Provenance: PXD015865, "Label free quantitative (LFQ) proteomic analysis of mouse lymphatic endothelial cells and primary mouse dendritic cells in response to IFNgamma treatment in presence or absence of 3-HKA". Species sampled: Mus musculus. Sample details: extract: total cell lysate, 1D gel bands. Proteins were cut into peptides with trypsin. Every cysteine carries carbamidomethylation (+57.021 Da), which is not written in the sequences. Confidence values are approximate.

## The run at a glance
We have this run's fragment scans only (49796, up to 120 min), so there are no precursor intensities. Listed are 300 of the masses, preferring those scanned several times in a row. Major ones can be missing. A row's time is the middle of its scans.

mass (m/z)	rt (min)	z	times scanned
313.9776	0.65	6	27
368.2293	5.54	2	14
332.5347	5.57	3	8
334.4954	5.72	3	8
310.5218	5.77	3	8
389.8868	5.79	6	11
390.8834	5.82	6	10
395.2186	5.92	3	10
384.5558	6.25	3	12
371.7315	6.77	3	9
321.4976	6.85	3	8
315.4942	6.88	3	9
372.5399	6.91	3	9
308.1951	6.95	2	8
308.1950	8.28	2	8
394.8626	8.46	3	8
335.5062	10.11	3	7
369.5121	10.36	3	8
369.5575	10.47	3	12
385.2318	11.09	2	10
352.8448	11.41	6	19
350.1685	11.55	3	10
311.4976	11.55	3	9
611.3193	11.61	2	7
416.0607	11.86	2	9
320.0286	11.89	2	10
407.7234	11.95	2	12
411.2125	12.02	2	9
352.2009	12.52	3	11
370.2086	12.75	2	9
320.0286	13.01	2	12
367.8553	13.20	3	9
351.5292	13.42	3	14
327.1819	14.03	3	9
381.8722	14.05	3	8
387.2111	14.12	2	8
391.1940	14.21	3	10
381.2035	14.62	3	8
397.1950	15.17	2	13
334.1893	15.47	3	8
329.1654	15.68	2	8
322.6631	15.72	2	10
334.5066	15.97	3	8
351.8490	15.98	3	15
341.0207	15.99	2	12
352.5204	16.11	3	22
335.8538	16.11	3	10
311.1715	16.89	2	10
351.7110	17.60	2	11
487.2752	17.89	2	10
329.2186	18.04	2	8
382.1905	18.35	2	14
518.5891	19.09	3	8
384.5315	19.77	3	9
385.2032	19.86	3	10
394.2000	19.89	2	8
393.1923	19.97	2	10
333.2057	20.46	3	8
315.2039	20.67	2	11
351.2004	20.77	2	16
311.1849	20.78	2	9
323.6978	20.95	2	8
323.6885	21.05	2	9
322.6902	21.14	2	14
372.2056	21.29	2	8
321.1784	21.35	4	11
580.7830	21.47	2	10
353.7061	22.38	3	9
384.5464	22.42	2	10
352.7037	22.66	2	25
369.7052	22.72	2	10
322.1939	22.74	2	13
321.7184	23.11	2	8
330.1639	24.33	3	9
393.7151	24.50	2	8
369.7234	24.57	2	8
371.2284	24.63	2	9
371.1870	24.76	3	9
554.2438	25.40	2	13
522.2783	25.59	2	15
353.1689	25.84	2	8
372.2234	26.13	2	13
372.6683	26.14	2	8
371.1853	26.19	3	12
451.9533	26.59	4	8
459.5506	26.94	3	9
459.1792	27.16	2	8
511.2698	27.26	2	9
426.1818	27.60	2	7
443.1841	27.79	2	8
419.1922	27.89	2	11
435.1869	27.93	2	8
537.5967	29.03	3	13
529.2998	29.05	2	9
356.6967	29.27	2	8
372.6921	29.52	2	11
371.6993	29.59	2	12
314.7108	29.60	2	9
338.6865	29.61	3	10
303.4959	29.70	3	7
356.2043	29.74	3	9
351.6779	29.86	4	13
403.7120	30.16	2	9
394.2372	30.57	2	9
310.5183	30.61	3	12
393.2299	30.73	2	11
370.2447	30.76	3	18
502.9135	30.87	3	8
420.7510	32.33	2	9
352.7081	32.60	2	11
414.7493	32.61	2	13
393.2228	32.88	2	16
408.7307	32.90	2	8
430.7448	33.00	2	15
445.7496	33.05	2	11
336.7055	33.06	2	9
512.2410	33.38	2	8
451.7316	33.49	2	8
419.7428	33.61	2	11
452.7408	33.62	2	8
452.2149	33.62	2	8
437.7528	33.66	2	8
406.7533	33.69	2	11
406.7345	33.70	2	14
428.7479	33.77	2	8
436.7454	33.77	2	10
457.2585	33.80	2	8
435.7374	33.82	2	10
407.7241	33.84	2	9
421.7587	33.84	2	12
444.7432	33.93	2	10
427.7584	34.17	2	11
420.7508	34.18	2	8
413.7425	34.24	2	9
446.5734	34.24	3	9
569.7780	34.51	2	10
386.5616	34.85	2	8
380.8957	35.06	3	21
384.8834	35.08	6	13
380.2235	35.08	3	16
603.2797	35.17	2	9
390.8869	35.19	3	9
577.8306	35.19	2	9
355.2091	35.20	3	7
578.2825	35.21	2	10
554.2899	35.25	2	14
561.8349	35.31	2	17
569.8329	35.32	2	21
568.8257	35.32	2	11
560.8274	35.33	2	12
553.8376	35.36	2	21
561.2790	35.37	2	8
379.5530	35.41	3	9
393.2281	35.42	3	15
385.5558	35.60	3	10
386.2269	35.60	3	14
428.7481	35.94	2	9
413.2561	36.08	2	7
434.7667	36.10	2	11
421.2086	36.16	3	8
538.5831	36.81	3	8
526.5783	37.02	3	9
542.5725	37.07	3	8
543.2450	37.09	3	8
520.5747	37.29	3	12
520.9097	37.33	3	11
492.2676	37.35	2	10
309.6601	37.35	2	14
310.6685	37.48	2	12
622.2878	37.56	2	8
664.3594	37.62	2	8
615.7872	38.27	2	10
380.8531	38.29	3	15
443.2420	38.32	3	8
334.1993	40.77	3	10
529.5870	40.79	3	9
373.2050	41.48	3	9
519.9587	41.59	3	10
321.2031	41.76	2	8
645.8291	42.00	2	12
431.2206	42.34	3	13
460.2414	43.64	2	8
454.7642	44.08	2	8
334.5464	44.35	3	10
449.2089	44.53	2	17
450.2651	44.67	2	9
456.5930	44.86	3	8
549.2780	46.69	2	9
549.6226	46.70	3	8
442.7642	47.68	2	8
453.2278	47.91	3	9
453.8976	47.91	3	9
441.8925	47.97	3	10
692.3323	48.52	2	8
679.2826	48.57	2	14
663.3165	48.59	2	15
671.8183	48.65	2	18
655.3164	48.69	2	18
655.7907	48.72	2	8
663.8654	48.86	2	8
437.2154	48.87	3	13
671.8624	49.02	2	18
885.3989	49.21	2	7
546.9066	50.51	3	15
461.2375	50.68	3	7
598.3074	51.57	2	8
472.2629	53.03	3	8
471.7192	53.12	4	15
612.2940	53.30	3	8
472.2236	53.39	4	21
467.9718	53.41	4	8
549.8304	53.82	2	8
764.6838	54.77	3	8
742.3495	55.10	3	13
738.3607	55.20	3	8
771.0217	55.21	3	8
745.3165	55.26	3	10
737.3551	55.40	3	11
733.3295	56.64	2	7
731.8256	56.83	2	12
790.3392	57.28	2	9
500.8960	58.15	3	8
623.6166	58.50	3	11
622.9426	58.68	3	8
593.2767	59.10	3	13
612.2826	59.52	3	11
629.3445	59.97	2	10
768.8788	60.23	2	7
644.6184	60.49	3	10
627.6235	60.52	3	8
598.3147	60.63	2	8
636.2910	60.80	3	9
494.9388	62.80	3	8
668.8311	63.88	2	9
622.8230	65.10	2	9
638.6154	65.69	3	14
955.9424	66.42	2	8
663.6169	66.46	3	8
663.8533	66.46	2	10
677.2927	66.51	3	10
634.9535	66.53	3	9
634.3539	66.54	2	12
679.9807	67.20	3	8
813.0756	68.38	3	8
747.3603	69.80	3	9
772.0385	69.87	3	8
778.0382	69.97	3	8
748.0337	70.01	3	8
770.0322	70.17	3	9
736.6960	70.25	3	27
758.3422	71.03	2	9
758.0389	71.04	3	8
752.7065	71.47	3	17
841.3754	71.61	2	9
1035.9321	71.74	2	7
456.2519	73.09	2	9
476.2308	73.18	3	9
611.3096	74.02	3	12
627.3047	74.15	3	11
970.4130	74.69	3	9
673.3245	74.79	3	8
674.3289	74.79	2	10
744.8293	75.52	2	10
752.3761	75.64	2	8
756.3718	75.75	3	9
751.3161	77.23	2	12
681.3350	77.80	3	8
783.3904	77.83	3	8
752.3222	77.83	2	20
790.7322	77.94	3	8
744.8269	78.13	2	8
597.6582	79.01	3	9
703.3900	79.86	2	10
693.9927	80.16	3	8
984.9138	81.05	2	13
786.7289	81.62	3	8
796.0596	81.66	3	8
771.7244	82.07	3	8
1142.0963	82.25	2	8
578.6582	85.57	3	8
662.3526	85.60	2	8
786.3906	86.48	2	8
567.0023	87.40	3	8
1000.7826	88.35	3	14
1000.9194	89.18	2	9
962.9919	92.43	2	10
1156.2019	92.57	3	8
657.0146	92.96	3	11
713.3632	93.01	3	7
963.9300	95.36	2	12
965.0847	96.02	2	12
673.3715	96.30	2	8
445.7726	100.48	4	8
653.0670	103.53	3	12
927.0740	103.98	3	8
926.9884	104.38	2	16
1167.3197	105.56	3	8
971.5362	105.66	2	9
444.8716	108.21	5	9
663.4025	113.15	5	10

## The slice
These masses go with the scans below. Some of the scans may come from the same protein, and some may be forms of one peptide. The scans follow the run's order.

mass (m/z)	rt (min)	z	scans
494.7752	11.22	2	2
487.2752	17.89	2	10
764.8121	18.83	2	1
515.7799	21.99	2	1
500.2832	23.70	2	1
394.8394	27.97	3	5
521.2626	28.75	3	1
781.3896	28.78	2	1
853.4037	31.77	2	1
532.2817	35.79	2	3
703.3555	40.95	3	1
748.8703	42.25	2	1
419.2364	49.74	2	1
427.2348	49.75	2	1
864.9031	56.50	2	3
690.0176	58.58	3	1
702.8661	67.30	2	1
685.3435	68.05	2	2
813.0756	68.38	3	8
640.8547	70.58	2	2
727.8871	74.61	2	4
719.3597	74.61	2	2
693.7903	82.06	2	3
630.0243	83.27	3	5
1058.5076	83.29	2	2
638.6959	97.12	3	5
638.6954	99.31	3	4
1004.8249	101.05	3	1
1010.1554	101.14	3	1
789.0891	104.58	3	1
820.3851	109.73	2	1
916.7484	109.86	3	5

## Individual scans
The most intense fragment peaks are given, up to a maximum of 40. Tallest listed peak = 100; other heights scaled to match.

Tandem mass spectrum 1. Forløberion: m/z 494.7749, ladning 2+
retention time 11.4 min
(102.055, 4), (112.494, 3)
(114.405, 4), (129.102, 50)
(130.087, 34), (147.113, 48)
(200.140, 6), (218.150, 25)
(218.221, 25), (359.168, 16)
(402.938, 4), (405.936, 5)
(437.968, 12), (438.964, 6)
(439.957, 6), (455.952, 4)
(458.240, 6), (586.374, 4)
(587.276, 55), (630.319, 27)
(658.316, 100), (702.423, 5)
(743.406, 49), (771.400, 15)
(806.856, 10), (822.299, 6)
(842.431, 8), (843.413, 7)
Fragment matches: Imm-E (102.055), y1-18 (129.102), y1-17 (130.087), y1 (147.113), y2-18 (200.140), y2 (218.150), b3 (359.168), b4 (458.240), b5 (587.276), a6 (630.319), b6 (658.316), a7 (743.406), b7 (771.400), b8 (842.431)
Potential peptides:
1) RSDVEAIAK [almost certain]

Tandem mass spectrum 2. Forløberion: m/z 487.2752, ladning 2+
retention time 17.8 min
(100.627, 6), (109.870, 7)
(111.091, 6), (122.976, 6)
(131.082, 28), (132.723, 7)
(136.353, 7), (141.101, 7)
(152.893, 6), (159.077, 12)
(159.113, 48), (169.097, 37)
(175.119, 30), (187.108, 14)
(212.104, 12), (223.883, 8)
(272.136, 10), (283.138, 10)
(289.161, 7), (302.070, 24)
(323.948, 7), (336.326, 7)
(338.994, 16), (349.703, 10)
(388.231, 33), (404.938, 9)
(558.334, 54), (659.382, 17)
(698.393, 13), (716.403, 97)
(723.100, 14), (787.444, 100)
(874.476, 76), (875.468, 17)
Fragment matches: int. SA-28 (131.082), int. SA (159.077), a2 (159.113), b2-18 (169.097), y1 (175.119), b2 (187.108), y2-17 (272.136), y2 (289.161), y7-18^2+ (349.703), y3 (388.231), y5 (558.334), y6 (659.382), y7-18 (698.393), y7 (716.403), y8 (787.444), y9 (874.476)
Potential peptides:
1) VSAGTAVVNR [almost certain]

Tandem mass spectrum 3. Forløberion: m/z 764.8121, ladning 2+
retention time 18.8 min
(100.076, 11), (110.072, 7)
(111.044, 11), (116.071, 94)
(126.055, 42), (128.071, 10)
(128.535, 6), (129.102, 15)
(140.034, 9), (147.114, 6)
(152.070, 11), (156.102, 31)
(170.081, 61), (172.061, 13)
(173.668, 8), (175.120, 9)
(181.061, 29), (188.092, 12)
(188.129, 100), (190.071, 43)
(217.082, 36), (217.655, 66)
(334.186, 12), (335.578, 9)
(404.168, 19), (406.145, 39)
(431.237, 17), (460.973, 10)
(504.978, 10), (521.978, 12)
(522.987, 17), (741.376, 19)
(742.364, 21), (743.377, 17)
Fragment matches: no ion series assigned
Potential peptides: no reliable match

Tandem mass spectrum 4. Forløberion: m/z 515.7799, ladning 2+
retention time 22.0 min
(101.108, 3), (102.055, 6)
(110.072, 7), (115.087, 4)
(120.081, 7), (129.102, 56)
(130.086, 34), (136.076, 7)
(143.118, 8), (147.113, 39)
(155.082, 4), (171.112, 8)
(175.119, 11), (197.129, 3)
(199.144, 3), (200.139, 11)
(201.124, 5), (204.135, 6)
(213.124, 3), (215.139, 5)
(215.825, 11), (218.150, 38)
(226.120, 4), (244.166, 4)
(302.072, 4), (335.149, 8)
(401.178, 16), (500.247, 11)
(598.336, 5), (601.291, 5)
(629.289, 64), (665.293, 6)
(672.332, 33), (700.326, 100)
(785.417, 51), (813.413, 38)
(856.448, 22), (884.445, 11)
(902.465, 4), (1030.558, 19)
Against scan 1, the neutral mass is about 42.01 Da heavier. The peaks in common include scan 1's y1 and y2. Shifted by that mass: scan 1's b3 to 401.178, b4 to 500.247, b5 to 629.289, b6 to 700.326, b7 to 813.413.
Fragment matches: Imm-K (101.108), Imm-E (102.055), y1-18 (129.102), y1-17 (130.086), y1 (147.113), y2-18 (200.139), y2-17 (201.124), y2 (218.150), b3 (401.178), b4 (500.247), a5 (601.291), b5 (629.289), a6 (672.332), b6 (700.326), a7 (785.417), b7 (813.413), a8 (856.448), b8 (884.445), parent (1030.558)
Potential peptides:
1) (+42.01)-RSDVEAIAK [about even]

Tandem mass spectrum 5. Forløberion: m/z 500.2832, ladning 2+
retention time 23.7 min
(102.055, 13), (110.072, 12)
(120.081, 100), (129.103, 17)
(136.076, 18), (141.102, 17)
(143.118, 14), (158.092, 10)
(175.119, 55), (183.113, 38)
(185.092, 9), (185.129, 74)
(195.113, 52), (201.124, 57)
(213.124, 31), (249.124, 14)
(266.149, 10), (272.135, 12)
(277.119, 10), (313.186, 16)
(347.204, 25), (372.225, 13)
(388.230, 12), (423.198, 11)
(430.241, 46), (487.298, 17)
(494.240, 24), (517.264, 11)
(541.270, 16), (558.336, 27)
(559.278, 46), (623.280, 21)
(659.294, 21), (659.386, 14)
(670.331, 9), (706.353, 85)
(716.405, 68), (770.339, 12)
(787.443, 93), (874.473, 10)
Relative to scan 2, this peptide measures about 26.02 Da heavier. The peaks in common include that scan's y1, y3, y5, y6, y7, y8 and y9. Shifted by that mass: that scan's b2 to 213.124.
Fragment matches: y1-17 (158.092), y1 (175.119), a2 (185.129), b2-18 (195.113), b2 (213.124), b3-18 (266.149), y2-17 (272.135), int. VVN (313.186), y3 (388.230), y4 (487.298), y5 (558.336), y6 (659.386), y7 (716.405), y8 (787.443), y9 (874.473)
Potential peptides:
1) (+26.02)-VSAGTAVVNR [highly likely]

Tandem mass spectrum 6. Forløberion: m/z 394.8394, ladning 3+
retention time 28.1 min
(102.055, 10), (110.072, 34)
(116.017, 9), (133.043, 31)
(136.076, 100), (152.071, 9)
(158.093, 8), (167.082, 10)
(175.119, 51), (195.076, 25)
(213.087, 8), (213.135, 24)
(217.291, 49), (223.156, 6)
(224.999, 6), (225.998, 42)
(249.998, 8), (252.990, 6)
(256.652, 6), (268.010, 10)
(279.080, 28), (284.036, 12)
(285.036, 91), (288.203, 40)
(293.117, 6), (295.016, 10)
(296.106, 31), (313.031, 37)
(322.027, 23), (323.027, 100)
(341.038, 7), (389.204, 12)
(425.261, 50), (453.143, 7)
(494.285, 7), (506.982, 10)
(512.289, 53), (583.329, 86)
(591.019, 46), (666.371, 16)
Fragment matches: Imm-E (102.055), Imm-H (110.072), a1 (133.043), Imm-Y (136.076), y1-17 (158.093), y1 (175.119), y3^2+ (213.135), y4^2+ (256.652), y2 (288.203), a2 (296.106), y3 (425.261), b3 (453.143), y4-18 (494.285), y4 (512.289), y5 (583.329), y6-64 (666.371)
Potential peptides:
1) CYEM(+15.99)ASHLR [almost certain]

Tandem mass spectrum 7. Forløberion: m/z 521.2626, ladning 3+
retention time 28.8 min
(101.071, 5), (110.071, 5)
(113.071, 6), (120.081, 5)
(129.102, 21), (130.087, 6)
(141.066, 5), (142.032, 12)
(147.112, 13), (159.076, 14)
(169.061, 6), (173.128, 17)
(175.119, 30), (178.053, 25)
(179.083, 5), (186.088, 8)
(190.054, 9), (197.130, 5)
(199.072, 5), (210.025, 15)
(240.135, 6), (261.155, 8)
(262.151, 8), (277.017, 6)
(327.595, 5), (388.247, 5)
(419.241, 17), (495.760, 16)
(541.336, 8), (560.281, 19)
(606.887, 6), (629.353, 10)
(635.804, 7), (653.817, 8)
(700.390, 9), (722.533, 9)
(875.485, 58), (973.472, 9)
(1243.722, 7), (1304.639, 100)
Fragment matches: Imm-Q (101.071), Imm-F (120.081), b2-18 (141.066), b2 (159.076), y1 (175.119), int. GQ (186.088), b3-18 (240.135), y3 (419.241), y9^2+ (495.760), y10^2+ (560.281), y5-17 (629.353), y6-17 (700.390), y8 (875.485), y12 (1304.639)
Potential peptides:
1) GTVGQEDSAAARPFR [almost certain]

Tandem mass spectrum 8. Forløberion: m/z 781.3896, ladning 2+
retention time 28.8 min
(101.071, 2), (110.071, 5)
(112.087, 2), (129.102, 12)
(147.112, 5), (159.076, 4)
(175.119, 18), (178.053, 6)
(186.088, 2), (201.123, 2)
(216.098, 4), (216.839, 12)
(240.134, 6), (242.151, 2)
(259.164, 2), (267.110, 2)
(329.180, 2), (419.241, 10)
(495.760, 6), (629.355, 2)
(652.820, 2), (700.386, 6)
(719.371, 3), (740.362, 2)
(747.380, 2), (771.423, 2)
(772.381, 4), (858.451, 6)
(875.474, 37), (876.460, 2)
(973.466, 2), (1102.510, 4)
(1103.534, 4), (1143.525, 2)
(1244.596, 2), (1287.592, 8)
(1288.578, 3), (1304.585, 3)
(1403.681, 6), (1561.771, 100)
Same neutral mass as scan 7, in a different charge state and at about the same time. Shared peaks include that scan's b2, y1, y3, y8 and y9^2+.
Fragment matches: Imm-Q (101.071), Imm-R-17 (112.087), b2 (159.076), y1 (175.119), int. GQ (186.088), int. TV (201.123), b3-18 (240.134), y3 (419.241), y9^2+ (495.760), y5-17 (629.355), y12^2+ (652.820), y6-17 (700.386), y7-17 (771.423), parent-18^2+ (772.381), y8-17 (858.451), y8 (875.474), y10-17 (1102.510), b12 (1143.525), y12-17 (1287.592), y13 (1403.681), parent (1561.771)
Potential peptides:
1) GTVGQEDSAAARPFR [highly likely]

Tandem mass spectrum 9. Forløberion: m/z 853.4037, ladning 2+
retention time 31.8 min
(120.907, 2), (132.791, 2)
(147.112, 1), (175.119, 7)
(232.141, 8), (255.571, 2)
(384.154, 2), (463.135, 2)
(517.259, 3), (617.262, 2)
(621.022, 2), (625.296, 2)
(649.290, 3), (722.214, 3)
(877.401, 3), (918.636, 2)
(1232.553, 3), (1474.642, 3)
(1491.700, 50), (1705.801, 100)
Fragment matches: y1 (175.119), y2 (232.141), y9^2+ (517.259), y11^2+ (625.296), y6 (649.290), y8 (877.401), y11-17 (1232.553), y13 (1491.700), parent (1705.801)
Potential peptides:
1) VDLESEREVSSNEGR [almost certain]

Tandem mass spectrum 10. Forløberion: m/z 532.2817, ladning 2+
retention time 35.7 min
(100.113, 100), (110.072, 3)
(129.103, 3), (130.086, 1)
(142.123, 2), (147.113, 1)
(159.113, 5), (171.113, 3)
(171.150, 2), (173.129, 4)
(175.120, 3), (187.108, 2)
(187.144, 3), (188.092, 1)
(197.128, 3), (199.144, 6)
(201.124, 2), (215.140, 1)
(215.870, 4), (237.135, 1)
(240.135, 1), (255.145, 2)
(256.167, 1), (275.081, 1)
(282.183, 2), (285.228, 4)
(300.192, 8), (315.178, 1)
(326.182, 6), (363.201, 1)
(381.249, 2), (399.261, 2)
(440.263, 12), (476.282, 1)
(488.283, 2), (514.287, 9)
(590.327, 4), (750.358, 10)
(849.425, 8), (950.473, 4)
Fragment matches: y1 (175.120), a2 (187.144), b2-18 (197.128), b2 (215.140), y3 (363.201), y4 (476.282), y5 (590.327), y6 (750.358), y7 (849.425), y8 (950.473)
Potential peptides:
1) ITVCNITSR [almost certain]

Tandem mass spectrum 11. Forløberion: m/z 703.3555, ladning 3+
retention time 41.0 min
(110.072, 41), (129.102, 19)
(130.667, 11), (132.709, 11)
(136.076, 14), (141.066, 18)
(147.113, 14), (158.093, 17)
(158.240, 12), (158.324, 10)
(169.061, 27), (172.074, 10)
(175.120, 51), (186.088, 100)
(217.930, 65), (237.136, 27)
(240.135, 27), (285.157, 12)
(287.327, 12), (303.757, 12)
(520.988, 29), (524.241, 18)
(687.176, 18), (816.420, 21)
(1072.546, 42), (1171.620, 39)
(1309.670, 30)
Fragment matches: Imm-H (110.072), a2 (158.093), b2-17 (169.061), y1 (175.120), b2 (186.088), int. VH (237.136), b3 (285.157), y7 (816.420), y9 (1072.546), y10 (1171.620)
Potential peptides:
1) ANVESAEVHVQQANQQLSR [highly likely]

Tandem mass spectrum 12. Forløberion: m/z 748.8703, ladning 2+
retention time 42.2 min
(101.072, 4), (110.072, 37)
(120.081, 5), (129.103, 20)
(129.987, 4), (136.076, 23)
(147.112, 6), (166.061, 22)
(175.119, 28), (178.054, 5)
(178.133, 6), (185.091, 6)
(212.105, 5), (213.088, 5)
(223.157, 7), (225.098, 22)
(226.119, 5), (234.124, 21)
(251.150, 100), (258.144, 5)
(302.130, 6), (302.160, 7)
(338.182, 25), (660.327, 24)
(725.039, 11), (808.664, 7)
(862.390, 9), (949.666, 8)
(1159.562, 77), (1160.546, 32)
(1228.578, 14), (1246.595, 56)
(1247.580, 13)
Fragment matches: Imm-H (110.072), y1 (175.119), int. SP (185.091), a2 (223.157), int. HS (225.098), b2 (251.150), b3 (338.182), y5 (660.327), y7 (862.390), y10 (1159.562), y11-18 (1228.578), y11 (1246.595)
Potential peptides:
1) LHSPSLSDEENLR [highly likely]

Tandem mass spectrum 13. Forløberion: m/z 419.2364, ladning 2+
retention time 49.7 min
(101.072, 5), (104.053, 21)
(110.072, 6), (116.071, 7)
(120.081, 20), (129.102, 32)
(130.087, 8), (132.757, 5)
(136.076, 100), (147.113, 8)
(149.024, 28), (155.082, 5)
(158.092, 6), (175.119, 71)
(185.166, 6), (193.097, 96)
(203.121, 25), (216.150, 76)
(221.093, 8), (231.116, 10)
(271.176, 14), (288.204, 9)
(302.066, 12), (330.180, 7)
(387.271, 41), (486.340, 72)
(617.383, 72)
Fragment matches: Imm-M (104.053), Imm-Y (136.076), y1-17 (158.092), y1 (175.119), a2 (193.097), int. MV-28 (203.121), b2 (221.093), int. MV (231.116), y2-17 (271.176), y2 (288.204), y3 (387.271), y4 (486.340), y5 (617.383)
Potential peptides:
1) GYMVVLR [almost certain]

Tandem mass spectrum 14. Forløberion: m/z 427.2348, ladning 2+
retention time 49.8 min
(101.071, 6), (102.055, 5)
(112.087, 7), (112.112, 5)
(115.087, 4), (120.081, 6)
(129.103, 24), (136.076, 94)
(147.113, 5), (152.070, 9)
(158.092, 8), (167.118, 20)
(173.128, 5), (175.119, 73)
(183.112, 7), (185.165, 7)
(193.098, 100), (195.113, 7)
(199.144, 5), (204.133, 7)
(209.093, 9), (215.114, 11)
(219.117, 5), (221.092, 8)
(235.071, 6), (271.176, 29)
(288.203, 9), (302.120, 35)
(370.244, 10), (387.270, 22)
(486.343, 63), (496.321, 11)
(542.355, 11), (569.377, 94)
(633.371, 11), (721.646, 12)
Relative to scan 13, this peptide measures about 16.00 Da heavier. The peaks in common include that scan's b2, y1, y2, y3 and y4. Moved by the same mass: scan 13's y5 to 633.371.
Fragment matches: Imm-R-17 (112.087), Imm-Y (136.076), y1-17 (158.092), y1 (175.119), a2 (193.098), int. VV (199.144), b2 (221.092), y2-17 (271.176), y2 (288.203), y3-17 (370.244), y3 (387.270), y4 (486.343), y5-64 (569.377), y5 (633.371)
Potential peptides:
1) GYM(+15.99)VVLR [almost certain]

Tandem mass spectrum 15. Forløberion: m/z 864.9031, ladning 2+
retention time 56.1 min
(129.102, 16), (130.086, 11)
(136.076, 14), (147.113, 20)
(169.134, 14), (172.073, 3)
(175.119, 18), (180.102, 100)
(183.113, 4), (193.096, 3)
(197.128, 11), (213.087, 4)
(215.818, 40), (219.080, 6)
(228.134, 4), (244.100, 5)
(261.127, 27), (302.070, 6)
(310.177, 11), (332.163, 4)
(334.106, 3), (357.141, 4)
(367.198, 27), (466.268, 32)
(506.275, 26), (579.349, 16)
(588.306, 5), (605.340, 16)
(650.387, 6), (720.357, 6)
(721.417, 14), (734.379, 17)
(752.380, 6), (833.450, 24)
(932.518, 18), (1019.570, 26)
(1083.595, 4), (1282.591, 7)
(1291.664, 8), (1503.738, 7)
Fragment matches: y1-18 (129.102), y1-17 (130.086), Imm-Y (136.076), y1 (147.113), b2-64 (197.128), b2 (261.127), y2 (310.177), b3 (332.163), int. M(+15.99)AD (334.106), y3 (367.198), y4 (466.268), y5 (579.349), y6 (650.387), y7 (721.417), y12 (1282.591)
Potential peptides:
1) LM(+15.99)ADGTCQDAAIVGYK [almost certain]

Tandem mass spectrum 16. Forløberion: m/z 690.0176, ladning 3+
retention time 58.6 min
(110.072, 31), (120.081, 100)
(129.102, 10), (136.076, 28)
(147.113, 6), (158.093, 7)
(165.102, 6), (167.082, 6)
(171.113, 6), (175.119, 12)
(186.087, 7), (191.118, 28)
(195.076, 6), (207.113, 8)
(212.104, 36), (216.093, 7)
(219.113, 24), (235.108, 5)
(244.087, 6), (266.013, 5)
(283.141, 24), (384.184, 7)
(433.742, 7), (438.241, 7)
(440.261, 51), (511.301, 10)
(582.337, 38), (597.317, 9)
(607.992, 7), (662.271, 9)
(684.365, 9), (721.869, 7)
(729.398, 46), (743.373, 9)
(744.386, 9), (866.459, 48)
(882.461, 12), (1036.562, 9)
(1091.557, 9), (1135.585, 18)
Fragment matches: no ion series assigned
Potential peptides: no peptide assigned

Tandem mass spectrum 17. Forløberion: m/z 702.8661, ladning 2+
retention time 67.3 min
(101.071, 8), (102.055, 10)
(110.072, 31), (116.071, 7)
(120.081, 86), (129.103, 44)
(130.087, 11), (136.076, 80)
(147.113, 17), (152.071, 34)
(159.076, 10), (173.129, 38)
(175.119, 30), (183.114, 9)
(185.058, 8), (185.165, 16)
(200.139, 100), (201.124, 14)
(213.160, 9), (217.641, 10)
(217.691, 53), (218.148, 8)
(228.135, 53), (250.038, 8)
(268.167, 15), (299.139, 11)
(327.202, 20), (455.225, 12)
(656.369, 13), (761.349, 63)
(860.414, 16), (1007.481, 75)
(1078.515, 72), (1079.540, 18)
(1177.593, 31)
Fragment matches: Imm-Q (101.071), Imm-E (102.055), Imm-F (120.081), y1 (175.119), int. LV-28 (185.165), a2 (200.139), int. LV (213.160), b2 (228.135), b3 (327.202), y7 (761.349), y8 (860.414), y9 (1007.481), y10 (1078.515), y11 (1177.593)
Potential peptides:
1) NLVAFVSQEAGNR [almost certain]

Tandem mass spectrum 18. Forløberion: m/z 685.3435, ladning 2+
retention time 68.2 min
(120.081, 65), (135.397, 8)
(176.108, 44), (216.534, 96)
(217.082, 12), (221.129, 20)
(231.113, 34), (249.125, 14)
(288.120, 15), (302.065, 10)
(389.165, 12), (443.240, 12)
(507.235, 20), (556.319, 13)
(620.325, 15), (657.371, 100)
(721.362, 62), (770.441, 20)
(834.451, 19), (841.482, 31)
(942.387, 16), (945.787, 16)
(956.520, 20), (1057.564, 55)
Fragment matches: Imm-F (120.081), a2 (221.129), b2-18 (231.113), b2 (249.125), int. TDA (288.120), int. TTDA (389.165), y4 (507.235), y5-64 (556.319), y5 (620.325), y6-64 (657.371), y6 (721.362), y7 (834.451), y9-64 (956.520), y10-64 (1057.564)
Potential peptides:
1) FTTDAITLAM(+15.99)NR [highly likely]

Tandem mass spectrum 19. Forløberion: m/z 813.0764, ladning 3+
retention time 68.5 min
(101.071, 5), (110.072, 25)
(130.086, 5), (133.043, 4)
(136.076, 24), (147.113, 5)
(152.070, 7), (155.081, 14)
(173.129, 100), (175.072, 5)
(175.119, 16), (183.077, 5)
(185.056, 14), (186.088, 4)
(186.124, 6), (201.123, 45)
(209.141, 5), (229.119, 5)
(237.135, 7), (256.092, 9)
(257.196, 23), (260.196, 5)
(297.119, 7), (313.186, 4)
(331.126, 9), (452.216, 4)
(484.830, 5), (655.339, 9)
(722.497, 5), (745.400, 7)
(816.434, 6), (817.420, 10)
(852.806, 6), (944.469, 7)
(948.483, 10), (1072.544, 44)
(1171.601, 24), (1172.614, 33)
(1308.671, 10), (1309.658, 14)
Compared with scan 11, this peptide measures about 329.16 Da heavier. Shared peaks include scan 11's y1, y7, y9 and y10.
Fragment matches: Imm-Q (101.071), Imm-H (110.072), a2 (173.129), y1 (175.119), int. AN (186.088), b2 (201.123), int. VH-28 (209.141), int. VE (229.119), int. VH (237.135), y6 (745.400), y7 (816.434), y9 (1072.544), y10 (1171.601), y10 13C (1172.614), y11 (1308.671)
Potential peptides:
1) SIEANVESAEVHVQQANQQLSR [highly likely]

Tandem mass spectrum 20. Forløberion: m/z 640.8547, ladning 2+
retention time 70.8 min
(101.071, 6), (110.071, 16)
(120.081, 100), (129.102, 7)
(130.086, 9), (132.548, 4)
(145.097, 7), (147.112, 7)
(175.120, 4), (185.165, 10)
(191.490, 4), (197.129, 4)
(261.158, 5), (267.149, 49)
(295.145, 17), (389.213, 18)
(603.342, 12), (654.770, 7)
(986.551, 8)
Fragment matches: Imm-Q (101.071), Imm-F (120.081), y1-18 (129.102), y1-17 (130.086), y1 (147.112), a2 (267.149), b2 (295.145), y4 (389.213), y6 (603.342), y10 (986.551)
Potential peptides:
1) FFVNGLTLGGQK [highly likely]

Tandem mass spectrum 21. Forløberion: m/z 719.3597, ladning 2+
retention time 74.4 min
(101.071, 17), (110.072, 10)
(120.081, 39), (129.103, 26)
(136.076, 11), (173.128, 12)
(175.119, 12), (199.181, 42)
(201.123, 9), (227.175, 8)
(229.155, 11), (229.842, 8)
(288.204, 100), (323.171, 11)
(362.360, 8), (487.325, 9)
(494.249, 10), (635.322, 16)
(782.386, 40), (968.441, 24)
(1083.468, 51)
Fragment matches: Imm-Q (101.071), Imm-F (120.081), y1 (175.119), a2 (199.181), b2 (227.175), y2 (288.204), y5 (635.322), y6 (782.386), y8 (968.441), y9 (1083.468)
Potential peptides:
1) LLQDGEFTMDLR [almost certain]

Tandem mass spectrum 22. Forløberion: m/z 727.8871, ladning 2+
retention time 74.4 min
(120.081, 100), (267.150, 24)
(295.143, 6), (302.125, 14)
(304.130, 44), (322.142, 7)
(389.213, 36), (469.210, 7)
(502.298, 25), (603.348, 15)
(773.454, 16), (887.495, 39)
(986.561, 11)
Compared with scan 20, the neutral mass is about 174.06 Da heavier. Recurring here: scan 20's y4, y6 and y10. Shifted by that mass: that scan's b2 to 469.210 (b4 here).
Fragment matches: Imm-F (120.081), int. FF-28 (267.150), int. FF (295.143), b3-18 (304.130), b3 (322.142), y4 (389.213), b4 (469.210), y5 (502.298), y6 (603.348), y8 (773.454), y9 (887.495), y10 (986.561)
Potential peptides:
1) SSFFVNGLTLGGQK [almost certain]

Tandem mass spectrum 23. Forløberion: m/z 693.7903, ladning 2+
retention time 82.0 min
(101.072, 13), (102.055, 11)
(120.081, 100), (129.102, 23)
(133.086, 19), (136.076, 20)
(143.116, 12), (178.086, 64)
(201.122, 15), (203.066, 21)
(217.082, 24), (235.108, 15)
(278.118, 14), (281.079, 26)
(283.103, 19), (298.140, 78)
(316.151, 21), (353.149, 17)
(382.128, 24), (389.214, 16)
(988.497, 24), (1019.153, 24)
Fragment matches: Imm-Q (101.072), Imm-E (102.055), Imm-F (120.081), int. SL (201.122), b2 (203.066), y2-64 (217.082), y2 (281.079), b3-18 (298.140), b3 (316.151), y3 (382.128)
Potential peptides:
1) DSLLQDGEFTM(+15.99)D [more likely than not]

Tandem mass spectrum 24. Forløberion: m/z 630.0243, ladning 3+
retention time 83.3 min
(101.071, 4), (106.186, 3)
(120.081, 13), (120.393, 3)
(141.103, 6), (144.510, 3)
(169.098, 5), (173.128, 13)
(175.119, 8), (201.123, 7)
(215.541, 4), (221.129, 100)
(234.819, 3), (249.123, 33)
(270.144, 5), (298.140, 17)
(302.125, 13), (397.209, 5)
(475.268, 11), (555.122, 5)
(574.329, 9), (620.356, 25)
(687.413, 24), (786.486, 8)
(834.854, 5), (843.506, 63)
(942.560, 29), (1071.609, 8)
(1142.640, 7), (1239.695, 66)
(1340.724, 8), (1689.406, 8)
Fragment matches: Imm-F (120.081), int. PA-28 (141.103), int. PA (169.098), int. SI-28 (173.128), y1 (175.119), int. SI (201.123), a2 (221.129), b2 (249.123), int. TPA (270.144), int. PAE (298.140), int. PAEV (397.209), y4 (475.268), y5 (574.329), y12^2+ (620.356), y6 (687.413), y7 (786.486), y8 (843.506), y9 (942.560), y10 (1071.609), y11 (1142.640), y12 (1239.695)
Potential peptides:
1) TFVSITPAEVGVLVGKDR [almost certain]

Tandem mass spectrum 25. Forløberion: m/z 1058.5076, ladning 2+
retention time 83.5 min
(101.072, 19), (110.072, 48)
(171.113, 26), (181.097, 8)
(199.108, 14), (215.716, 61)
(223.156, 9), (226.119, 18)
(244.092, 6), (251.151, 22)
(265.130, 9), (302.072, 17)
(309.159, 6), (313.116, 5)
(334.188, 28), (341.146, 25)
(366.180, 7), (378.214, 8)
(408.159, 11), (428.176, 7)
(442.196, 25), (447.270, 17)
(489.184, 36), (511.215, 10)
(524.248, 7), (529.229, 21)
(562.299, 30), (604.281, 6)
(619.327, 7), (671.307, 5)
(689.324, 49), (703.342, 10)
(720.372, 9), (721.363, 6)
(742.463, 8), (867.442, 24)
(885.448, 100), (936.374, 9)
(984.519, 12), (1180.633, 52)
Fragment matches: Imm-Q (101.072), Imm-H (110.072), a2 (171.113), b2-18 (181.097), b2 (199.108), int. HL-28 (223.156), int. PQ (226.119), int. QD (244.092), int. HL (251.151), b3-18 (309.159), int. PVH (334.188), int. PQD (341.146), int. HLD (366.180), int. PM(+15.99)Y (408.159), int. PQDS (428.176), b4 (442.196), int. PVHL (447.270), b5-18 (511.215), b5 (529.229), int. PVHLD (562.299), int. PM(+15.99)YPV (604.281), y6-18 (671.307), y6 (689.324), y8-18 (867.442), y8 (885.448), b8 (936.374), y9 (984.519), y11 (1180.633)
Potential peptides:
1) TPQDSPM(+15.99)YPVVPVHLDGTF [highly likely]

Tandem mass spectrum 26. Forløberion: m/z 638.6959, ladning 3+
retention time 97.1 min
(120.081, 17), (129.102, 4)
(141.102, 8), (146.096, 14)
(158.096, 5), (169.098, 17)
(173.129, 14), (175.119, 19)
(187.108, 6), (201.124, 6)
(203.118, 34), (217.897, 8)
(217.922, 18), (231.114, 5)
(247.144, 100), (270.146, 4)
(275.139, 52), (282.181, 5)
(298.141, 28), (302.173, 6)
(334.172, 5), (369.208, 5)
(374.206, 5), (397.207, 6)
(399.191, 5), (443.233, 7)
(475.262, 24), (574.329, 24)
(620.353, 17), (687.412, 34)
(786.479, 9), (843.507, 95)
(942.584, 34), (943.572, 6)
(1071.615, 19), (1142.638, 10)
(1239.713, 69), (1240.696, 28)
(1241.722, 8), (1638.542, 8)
Against scan 24, the neutral mass is about 26.01 Da heavier. Shared peaks include that scan's y4, y6, y7, y8, y10, y11, y12 and y12^2+. Moved by the same mass: that scan's b2 to 275.139.
Fragment matches: Imm-F (120.081), int. PA-28 (141.102), int. PA (169.098), int. SI-28 (173.129), y1 (175.119), int. VS (187.108), int. SI (201.124), a2 (247.144), int. TPA (270.146), b2 (275.139), int. PAE (298.141), int. SIT (302.173), b3 (374.206), int. PAEV (397.207), b4-18 (443.233), y4 (475.262), b5 (574.329), y12^2+ (620.353), y6 (687.412), y7 (786.479), y8 (843.507), y9 (942.584), y10 (1071.615), y11 (1142.638), y12 (1239.713)
Potential peptides:
1) (+26.02)-TFVSITPAEVGVLVGKDR [more likely than not]

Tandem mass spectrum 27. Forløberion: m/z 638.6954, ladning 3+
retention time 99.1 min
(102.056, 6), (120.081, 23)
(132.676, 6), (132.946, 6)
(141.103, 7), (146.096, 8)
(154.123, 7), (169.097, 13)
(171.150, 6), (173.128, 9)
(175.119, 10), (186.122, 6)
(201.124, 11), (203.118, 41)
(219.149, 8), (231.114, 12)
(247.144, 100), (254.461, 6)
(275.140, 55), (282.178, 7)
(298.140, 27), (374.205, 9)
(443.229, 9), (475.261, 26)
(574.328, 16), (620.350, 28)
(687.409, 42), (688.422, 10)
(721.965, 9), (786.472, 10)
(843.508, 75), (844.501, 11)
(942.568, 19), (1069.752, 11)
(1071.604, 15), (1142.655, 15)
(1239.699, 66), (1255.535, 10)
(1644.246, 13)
Compared with scan 24, the neutral mass is about 26.01 Da heavier. Recurring here: scan 24's y6, y7, y8, y9, y10, y11, y12 and y12^2+. Shifted by that mass: scan 24's b2 to 275.140.
Fragment matches: Imm-E (102.056), Imm-F (120.081), int. PA-28 (141.103), int. PA (169.097), int. SI-28 (173.128), y1 (175.119), int. GK (186.122), int. SI (201.124), a2 (247.144), b2 (275.140), int. PAE (298.140), b3 (374.205), b4-18 (443.229), y4 (475.261), b5 (574.328), y12^2+ (620.350), y6 (687.409), y7 (786.472), y8 (843.508), y9 (942.568), y10 (1071.604), y11 (1142.655), y12 (1239.699)
Potential peptides:
1) (+26.02)-TFVSITPAEVGVLVGKDR [more likely than not]

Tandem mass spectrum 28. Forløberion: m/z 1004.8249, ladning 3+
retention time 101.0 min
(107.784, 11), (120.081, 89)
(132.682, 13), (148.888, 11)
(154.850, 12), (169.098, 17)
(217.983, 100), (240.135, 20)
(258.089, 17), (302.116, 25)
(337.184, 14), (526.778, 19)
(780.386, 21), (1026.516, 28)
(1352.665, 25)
Fragment matches: Imm-F (120.081), int. AP (169.098), b3 (240.135), y7 (780.386), y9 (1026.516), y12 (1352.665)
Potential peptides:
1) AAPAPAAGPGQMSFTFASPTQVFFDSANVK [about even]

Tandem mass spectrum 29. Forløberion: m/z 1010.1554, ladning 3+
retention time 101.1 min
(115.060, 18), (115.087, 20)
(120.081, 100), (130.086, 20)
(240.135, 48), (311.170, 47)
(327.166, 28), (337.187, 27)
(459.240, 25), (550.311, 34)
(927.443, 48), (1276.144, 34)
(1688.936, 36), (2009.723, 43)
Fragment matches: a2 (115.087), Imm-F (120.081), y1-17 (130.086), b3 (240.135), b4 (311.170), int. PTQ (327.166), int. APAP (337.187), y8 (927.443)
Potential peptides:
1) AAPAPAAGPGQM(+15.99)SFTFASPTQVFFDSANVK [about even]

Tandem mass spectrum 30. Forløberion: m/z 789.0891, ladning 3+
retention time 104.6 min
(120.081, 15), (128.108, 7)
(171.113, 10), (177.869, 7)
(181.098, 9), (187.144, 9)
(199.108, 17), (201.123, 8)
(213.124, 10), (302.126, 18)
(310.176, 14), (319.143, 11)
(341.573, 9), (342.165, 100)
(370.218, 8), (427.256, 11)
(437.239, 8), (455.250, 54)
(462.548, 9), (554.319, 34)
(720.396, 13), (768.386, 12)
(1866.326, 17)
Fragment matches: Imm-F (120.081), a1 (128.108), int. IG (171.113), int. PT-18 (181.098), int. PT (199.108), int. VT (201.123), b2 (213.124), y2 (310.176), int. GFN (319.143), b3 (342.165), a4 (427.256), b4-18 (437.239), b4 (455.250), b5 (554.319)
Potential peptides:
1) (+42.01)-LGEIVTTIPTIGFNVETVEYK [about even]

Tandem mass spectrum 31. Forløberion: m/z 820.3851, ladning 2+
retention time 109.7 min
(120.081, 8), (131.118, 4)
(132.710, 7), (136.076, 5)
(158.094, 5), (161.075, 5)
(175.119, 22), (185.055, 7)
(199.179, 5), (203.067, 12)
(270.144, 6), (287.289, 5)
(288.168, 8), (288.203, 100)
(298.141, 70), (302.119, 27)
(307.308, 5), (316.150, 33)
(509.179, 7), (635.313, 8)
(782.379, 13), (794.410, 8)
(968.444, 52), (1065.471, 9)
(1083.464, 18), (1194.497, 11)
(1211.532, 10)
Compared with scan 21, the neutral mass is about 202.05 Da heavier. Recurring here: that scan's y1, y2, y5, y6, y8 and y9.
Fragment matches: Imm-F (120.081), y1-17 (158.094), y1 (175.119), b2-18 (185.055), b2 (203.067), y2 (288.203), b3-18 (298.141), b3 (316.150), y5 (635.313), y6 (782.379), y8 (968.444), y9-18 (1065.471), y9 (1083.464), y10-17 (1194.497), y10 (1211.532)
Potential peptides:
1) DSLLQDGEFTMDLR [almost certain]

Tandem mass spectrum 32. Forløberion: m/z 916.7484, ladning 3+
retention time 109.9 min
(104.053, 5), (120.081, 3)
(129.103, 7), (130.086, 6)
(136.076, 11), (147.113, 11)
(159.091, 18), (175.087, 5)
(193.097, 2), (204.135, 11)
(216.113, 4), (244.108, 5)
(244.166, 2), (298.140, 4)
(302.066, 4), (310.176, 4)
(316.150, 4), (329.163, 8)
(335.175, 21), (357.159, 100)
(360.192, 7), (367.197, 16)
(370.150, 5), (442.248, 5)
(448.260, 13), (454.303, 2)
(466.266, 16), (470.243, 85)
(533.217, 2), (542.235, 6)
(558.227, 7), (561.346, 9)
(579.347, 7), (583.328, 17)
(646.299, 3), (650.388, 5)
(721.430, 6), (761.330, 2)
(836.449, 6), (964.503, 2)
Relative to scan 15, this peptide measures about 1019.43 Da heavier. Recurring here: that scan's y1, y2, y3, y4, y5, y6 and y7.
Fragment matches: Imm-M (104.053), y1-18 (129.103), y1-17 (130.086), Imm-Y (136.076), y1 (147.113), Imm-W (159.091), int. GW-28 (216.113), int. GW (244.108), int. IDS-18 (298.140), y2 (310.176), int. IDS (316.150), a3 (329.163), b3 (357.159), y3 (367.197), y4 (466.266), b5 (542.235), y5 (579.347), y6 (650.388), y7 (721.430), y8 (836.449), y9 (964.503)
Potential peptides:
1) (+42.01)-AGWNAYIDSLM(+15.99)ADGTCQDAAIVGYK [highly likely]

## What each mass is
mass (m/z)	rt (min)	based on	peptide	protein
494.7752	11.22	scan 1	RSDVEAIAK	Cybc1
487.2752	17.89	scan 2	VSAGTAVVNR	Psmb9
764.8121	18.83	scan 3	no label	-
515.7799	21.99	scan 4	(+42.01)-RSDVEAIAK (uncertain)	Cybc1, if the peptide is right
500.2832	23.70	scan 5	(+26.02)-VSAGTAVVNR	Psmb9
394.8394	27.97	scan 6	CYEM(+15.99)ASHLR	Pfn1
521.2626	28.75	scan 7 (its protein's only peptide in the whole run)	GTVGQEDSAAARPFR	Dctpp1 (rests on one peptide)
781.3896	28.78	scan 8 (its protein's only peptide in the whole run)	GTVGQEDSAAARPFR	Dctpp1 (rests on one peptide)
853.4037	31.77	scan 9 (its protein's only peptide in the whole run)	VDLESEREVSSNEGR	Rap2a (rests on one peptide)
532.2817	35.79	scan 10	ITVCNITSR	Ear1 (or a close relative)
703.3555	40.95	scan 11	ANVESAEVHVQQANQQLSR	Stx7
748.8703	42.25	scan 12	LHSPSLSDEENLR	Pts
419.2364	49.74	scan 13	GYMVVLR	Cybc1
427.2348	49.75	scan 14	GYM(+15.99)VVLR	Cybc1
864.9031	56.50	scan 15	LM(+15.99)ADGTCQDAAIVGYK	Pfn1
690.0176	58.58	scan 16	no label	-
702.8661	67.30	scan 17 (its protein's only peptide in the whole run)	NLVAFVSQEAGNR	Psmg3 (rests on one peptide)
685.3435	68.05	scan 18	FTTDAITLAM(+15.99)NR	Psmb9
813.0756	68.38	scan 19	SIEANVESAEVHVQQANQQLSR	Stx7
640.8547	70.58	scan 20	FFVNGLTLGGQK	Pfn1
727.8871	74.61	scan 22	SSFFVNGLTLGGQK	Pfn1
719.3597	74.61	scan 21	LLQDGEFTMDLR	Pfn1
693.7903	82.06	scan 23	DSLLQDGEFTM(+15.99)D (uncertain)	Pfn1, if the peptide is right
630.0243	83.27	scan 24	TFVSITPAEVGVLVGKDR	Pfn1
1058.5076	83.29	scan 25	TPQDSPM(+15.99)YPVVPVHLDGTF	Ear1 (or a close relative)
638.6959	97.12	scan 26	(+26.02)-TFVSITPAEVGVLVGKDR (uncertain)	Pfn1, if the peptide is right
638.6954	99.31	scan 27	(+26.02)-TFVSITPAEVGVLVGKDR (uncertain)	Pfn1, if the peptide is right
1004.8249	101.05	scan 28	AAPAPAAGPGQMSFTFASPTQVFFDSANVK (uncertain)	Atp5f1d, if the peptide is right
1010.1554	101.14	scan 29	AAPAPAAGPGQM(+15.99)SFTFASPTQVFFDSANVK (uncertain)	Atp5f1d, if the peptide is right
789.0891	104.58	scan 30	(+42.01)-LGEIVTTIPTIGFNVETVEYK (only a guess)	Arf1 (or a close relative), if the peptide is right
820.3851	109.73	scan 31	DSLLQDGEFTMDLR	Pfn1
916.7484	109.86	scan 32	(+42.01)-AGWNAYIDSLM(+15.99)ADGTCQDAAIVGYK	Pfn1

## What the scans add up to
- Scans 1, 13 and 14: 2 peptides of Cytochrome b-245 chaperone 1 (Cybc1, Q3TYS2). These scans cover residues 123-129 and 147-155 of its 187 residues. Scan 4 may belong here too.
- Scans 2, 5 and 18: 2 peptides of Proteasome subunit beta (Psmb9, A0A0R4J256). These scans cover residues 40-49 and 174-185 of its 219 residues.
- Scans 6, 15, 20, 21, 22, 24, 31 and 32: 8 peptides of Profilin-1 (Pfn1, P62962). These scans cover residues 2-26, 39-70, 76-89 and 128-136 of its 140 residues. Scans 23, 26 and 27 may belong here too.
- Scans 10 and 25: 2 peptides of Eosinophil cationic protein 1 (Ear1, P97426). These scans cover residues 103-111 and 137-155 of its 155 residues. Each could also come from a close relative.
- Scans 11 and 19: 2 peptides of Syntaxin-7 (Stx7, O70439). These scans cover residues 205-226 of its 261 residues.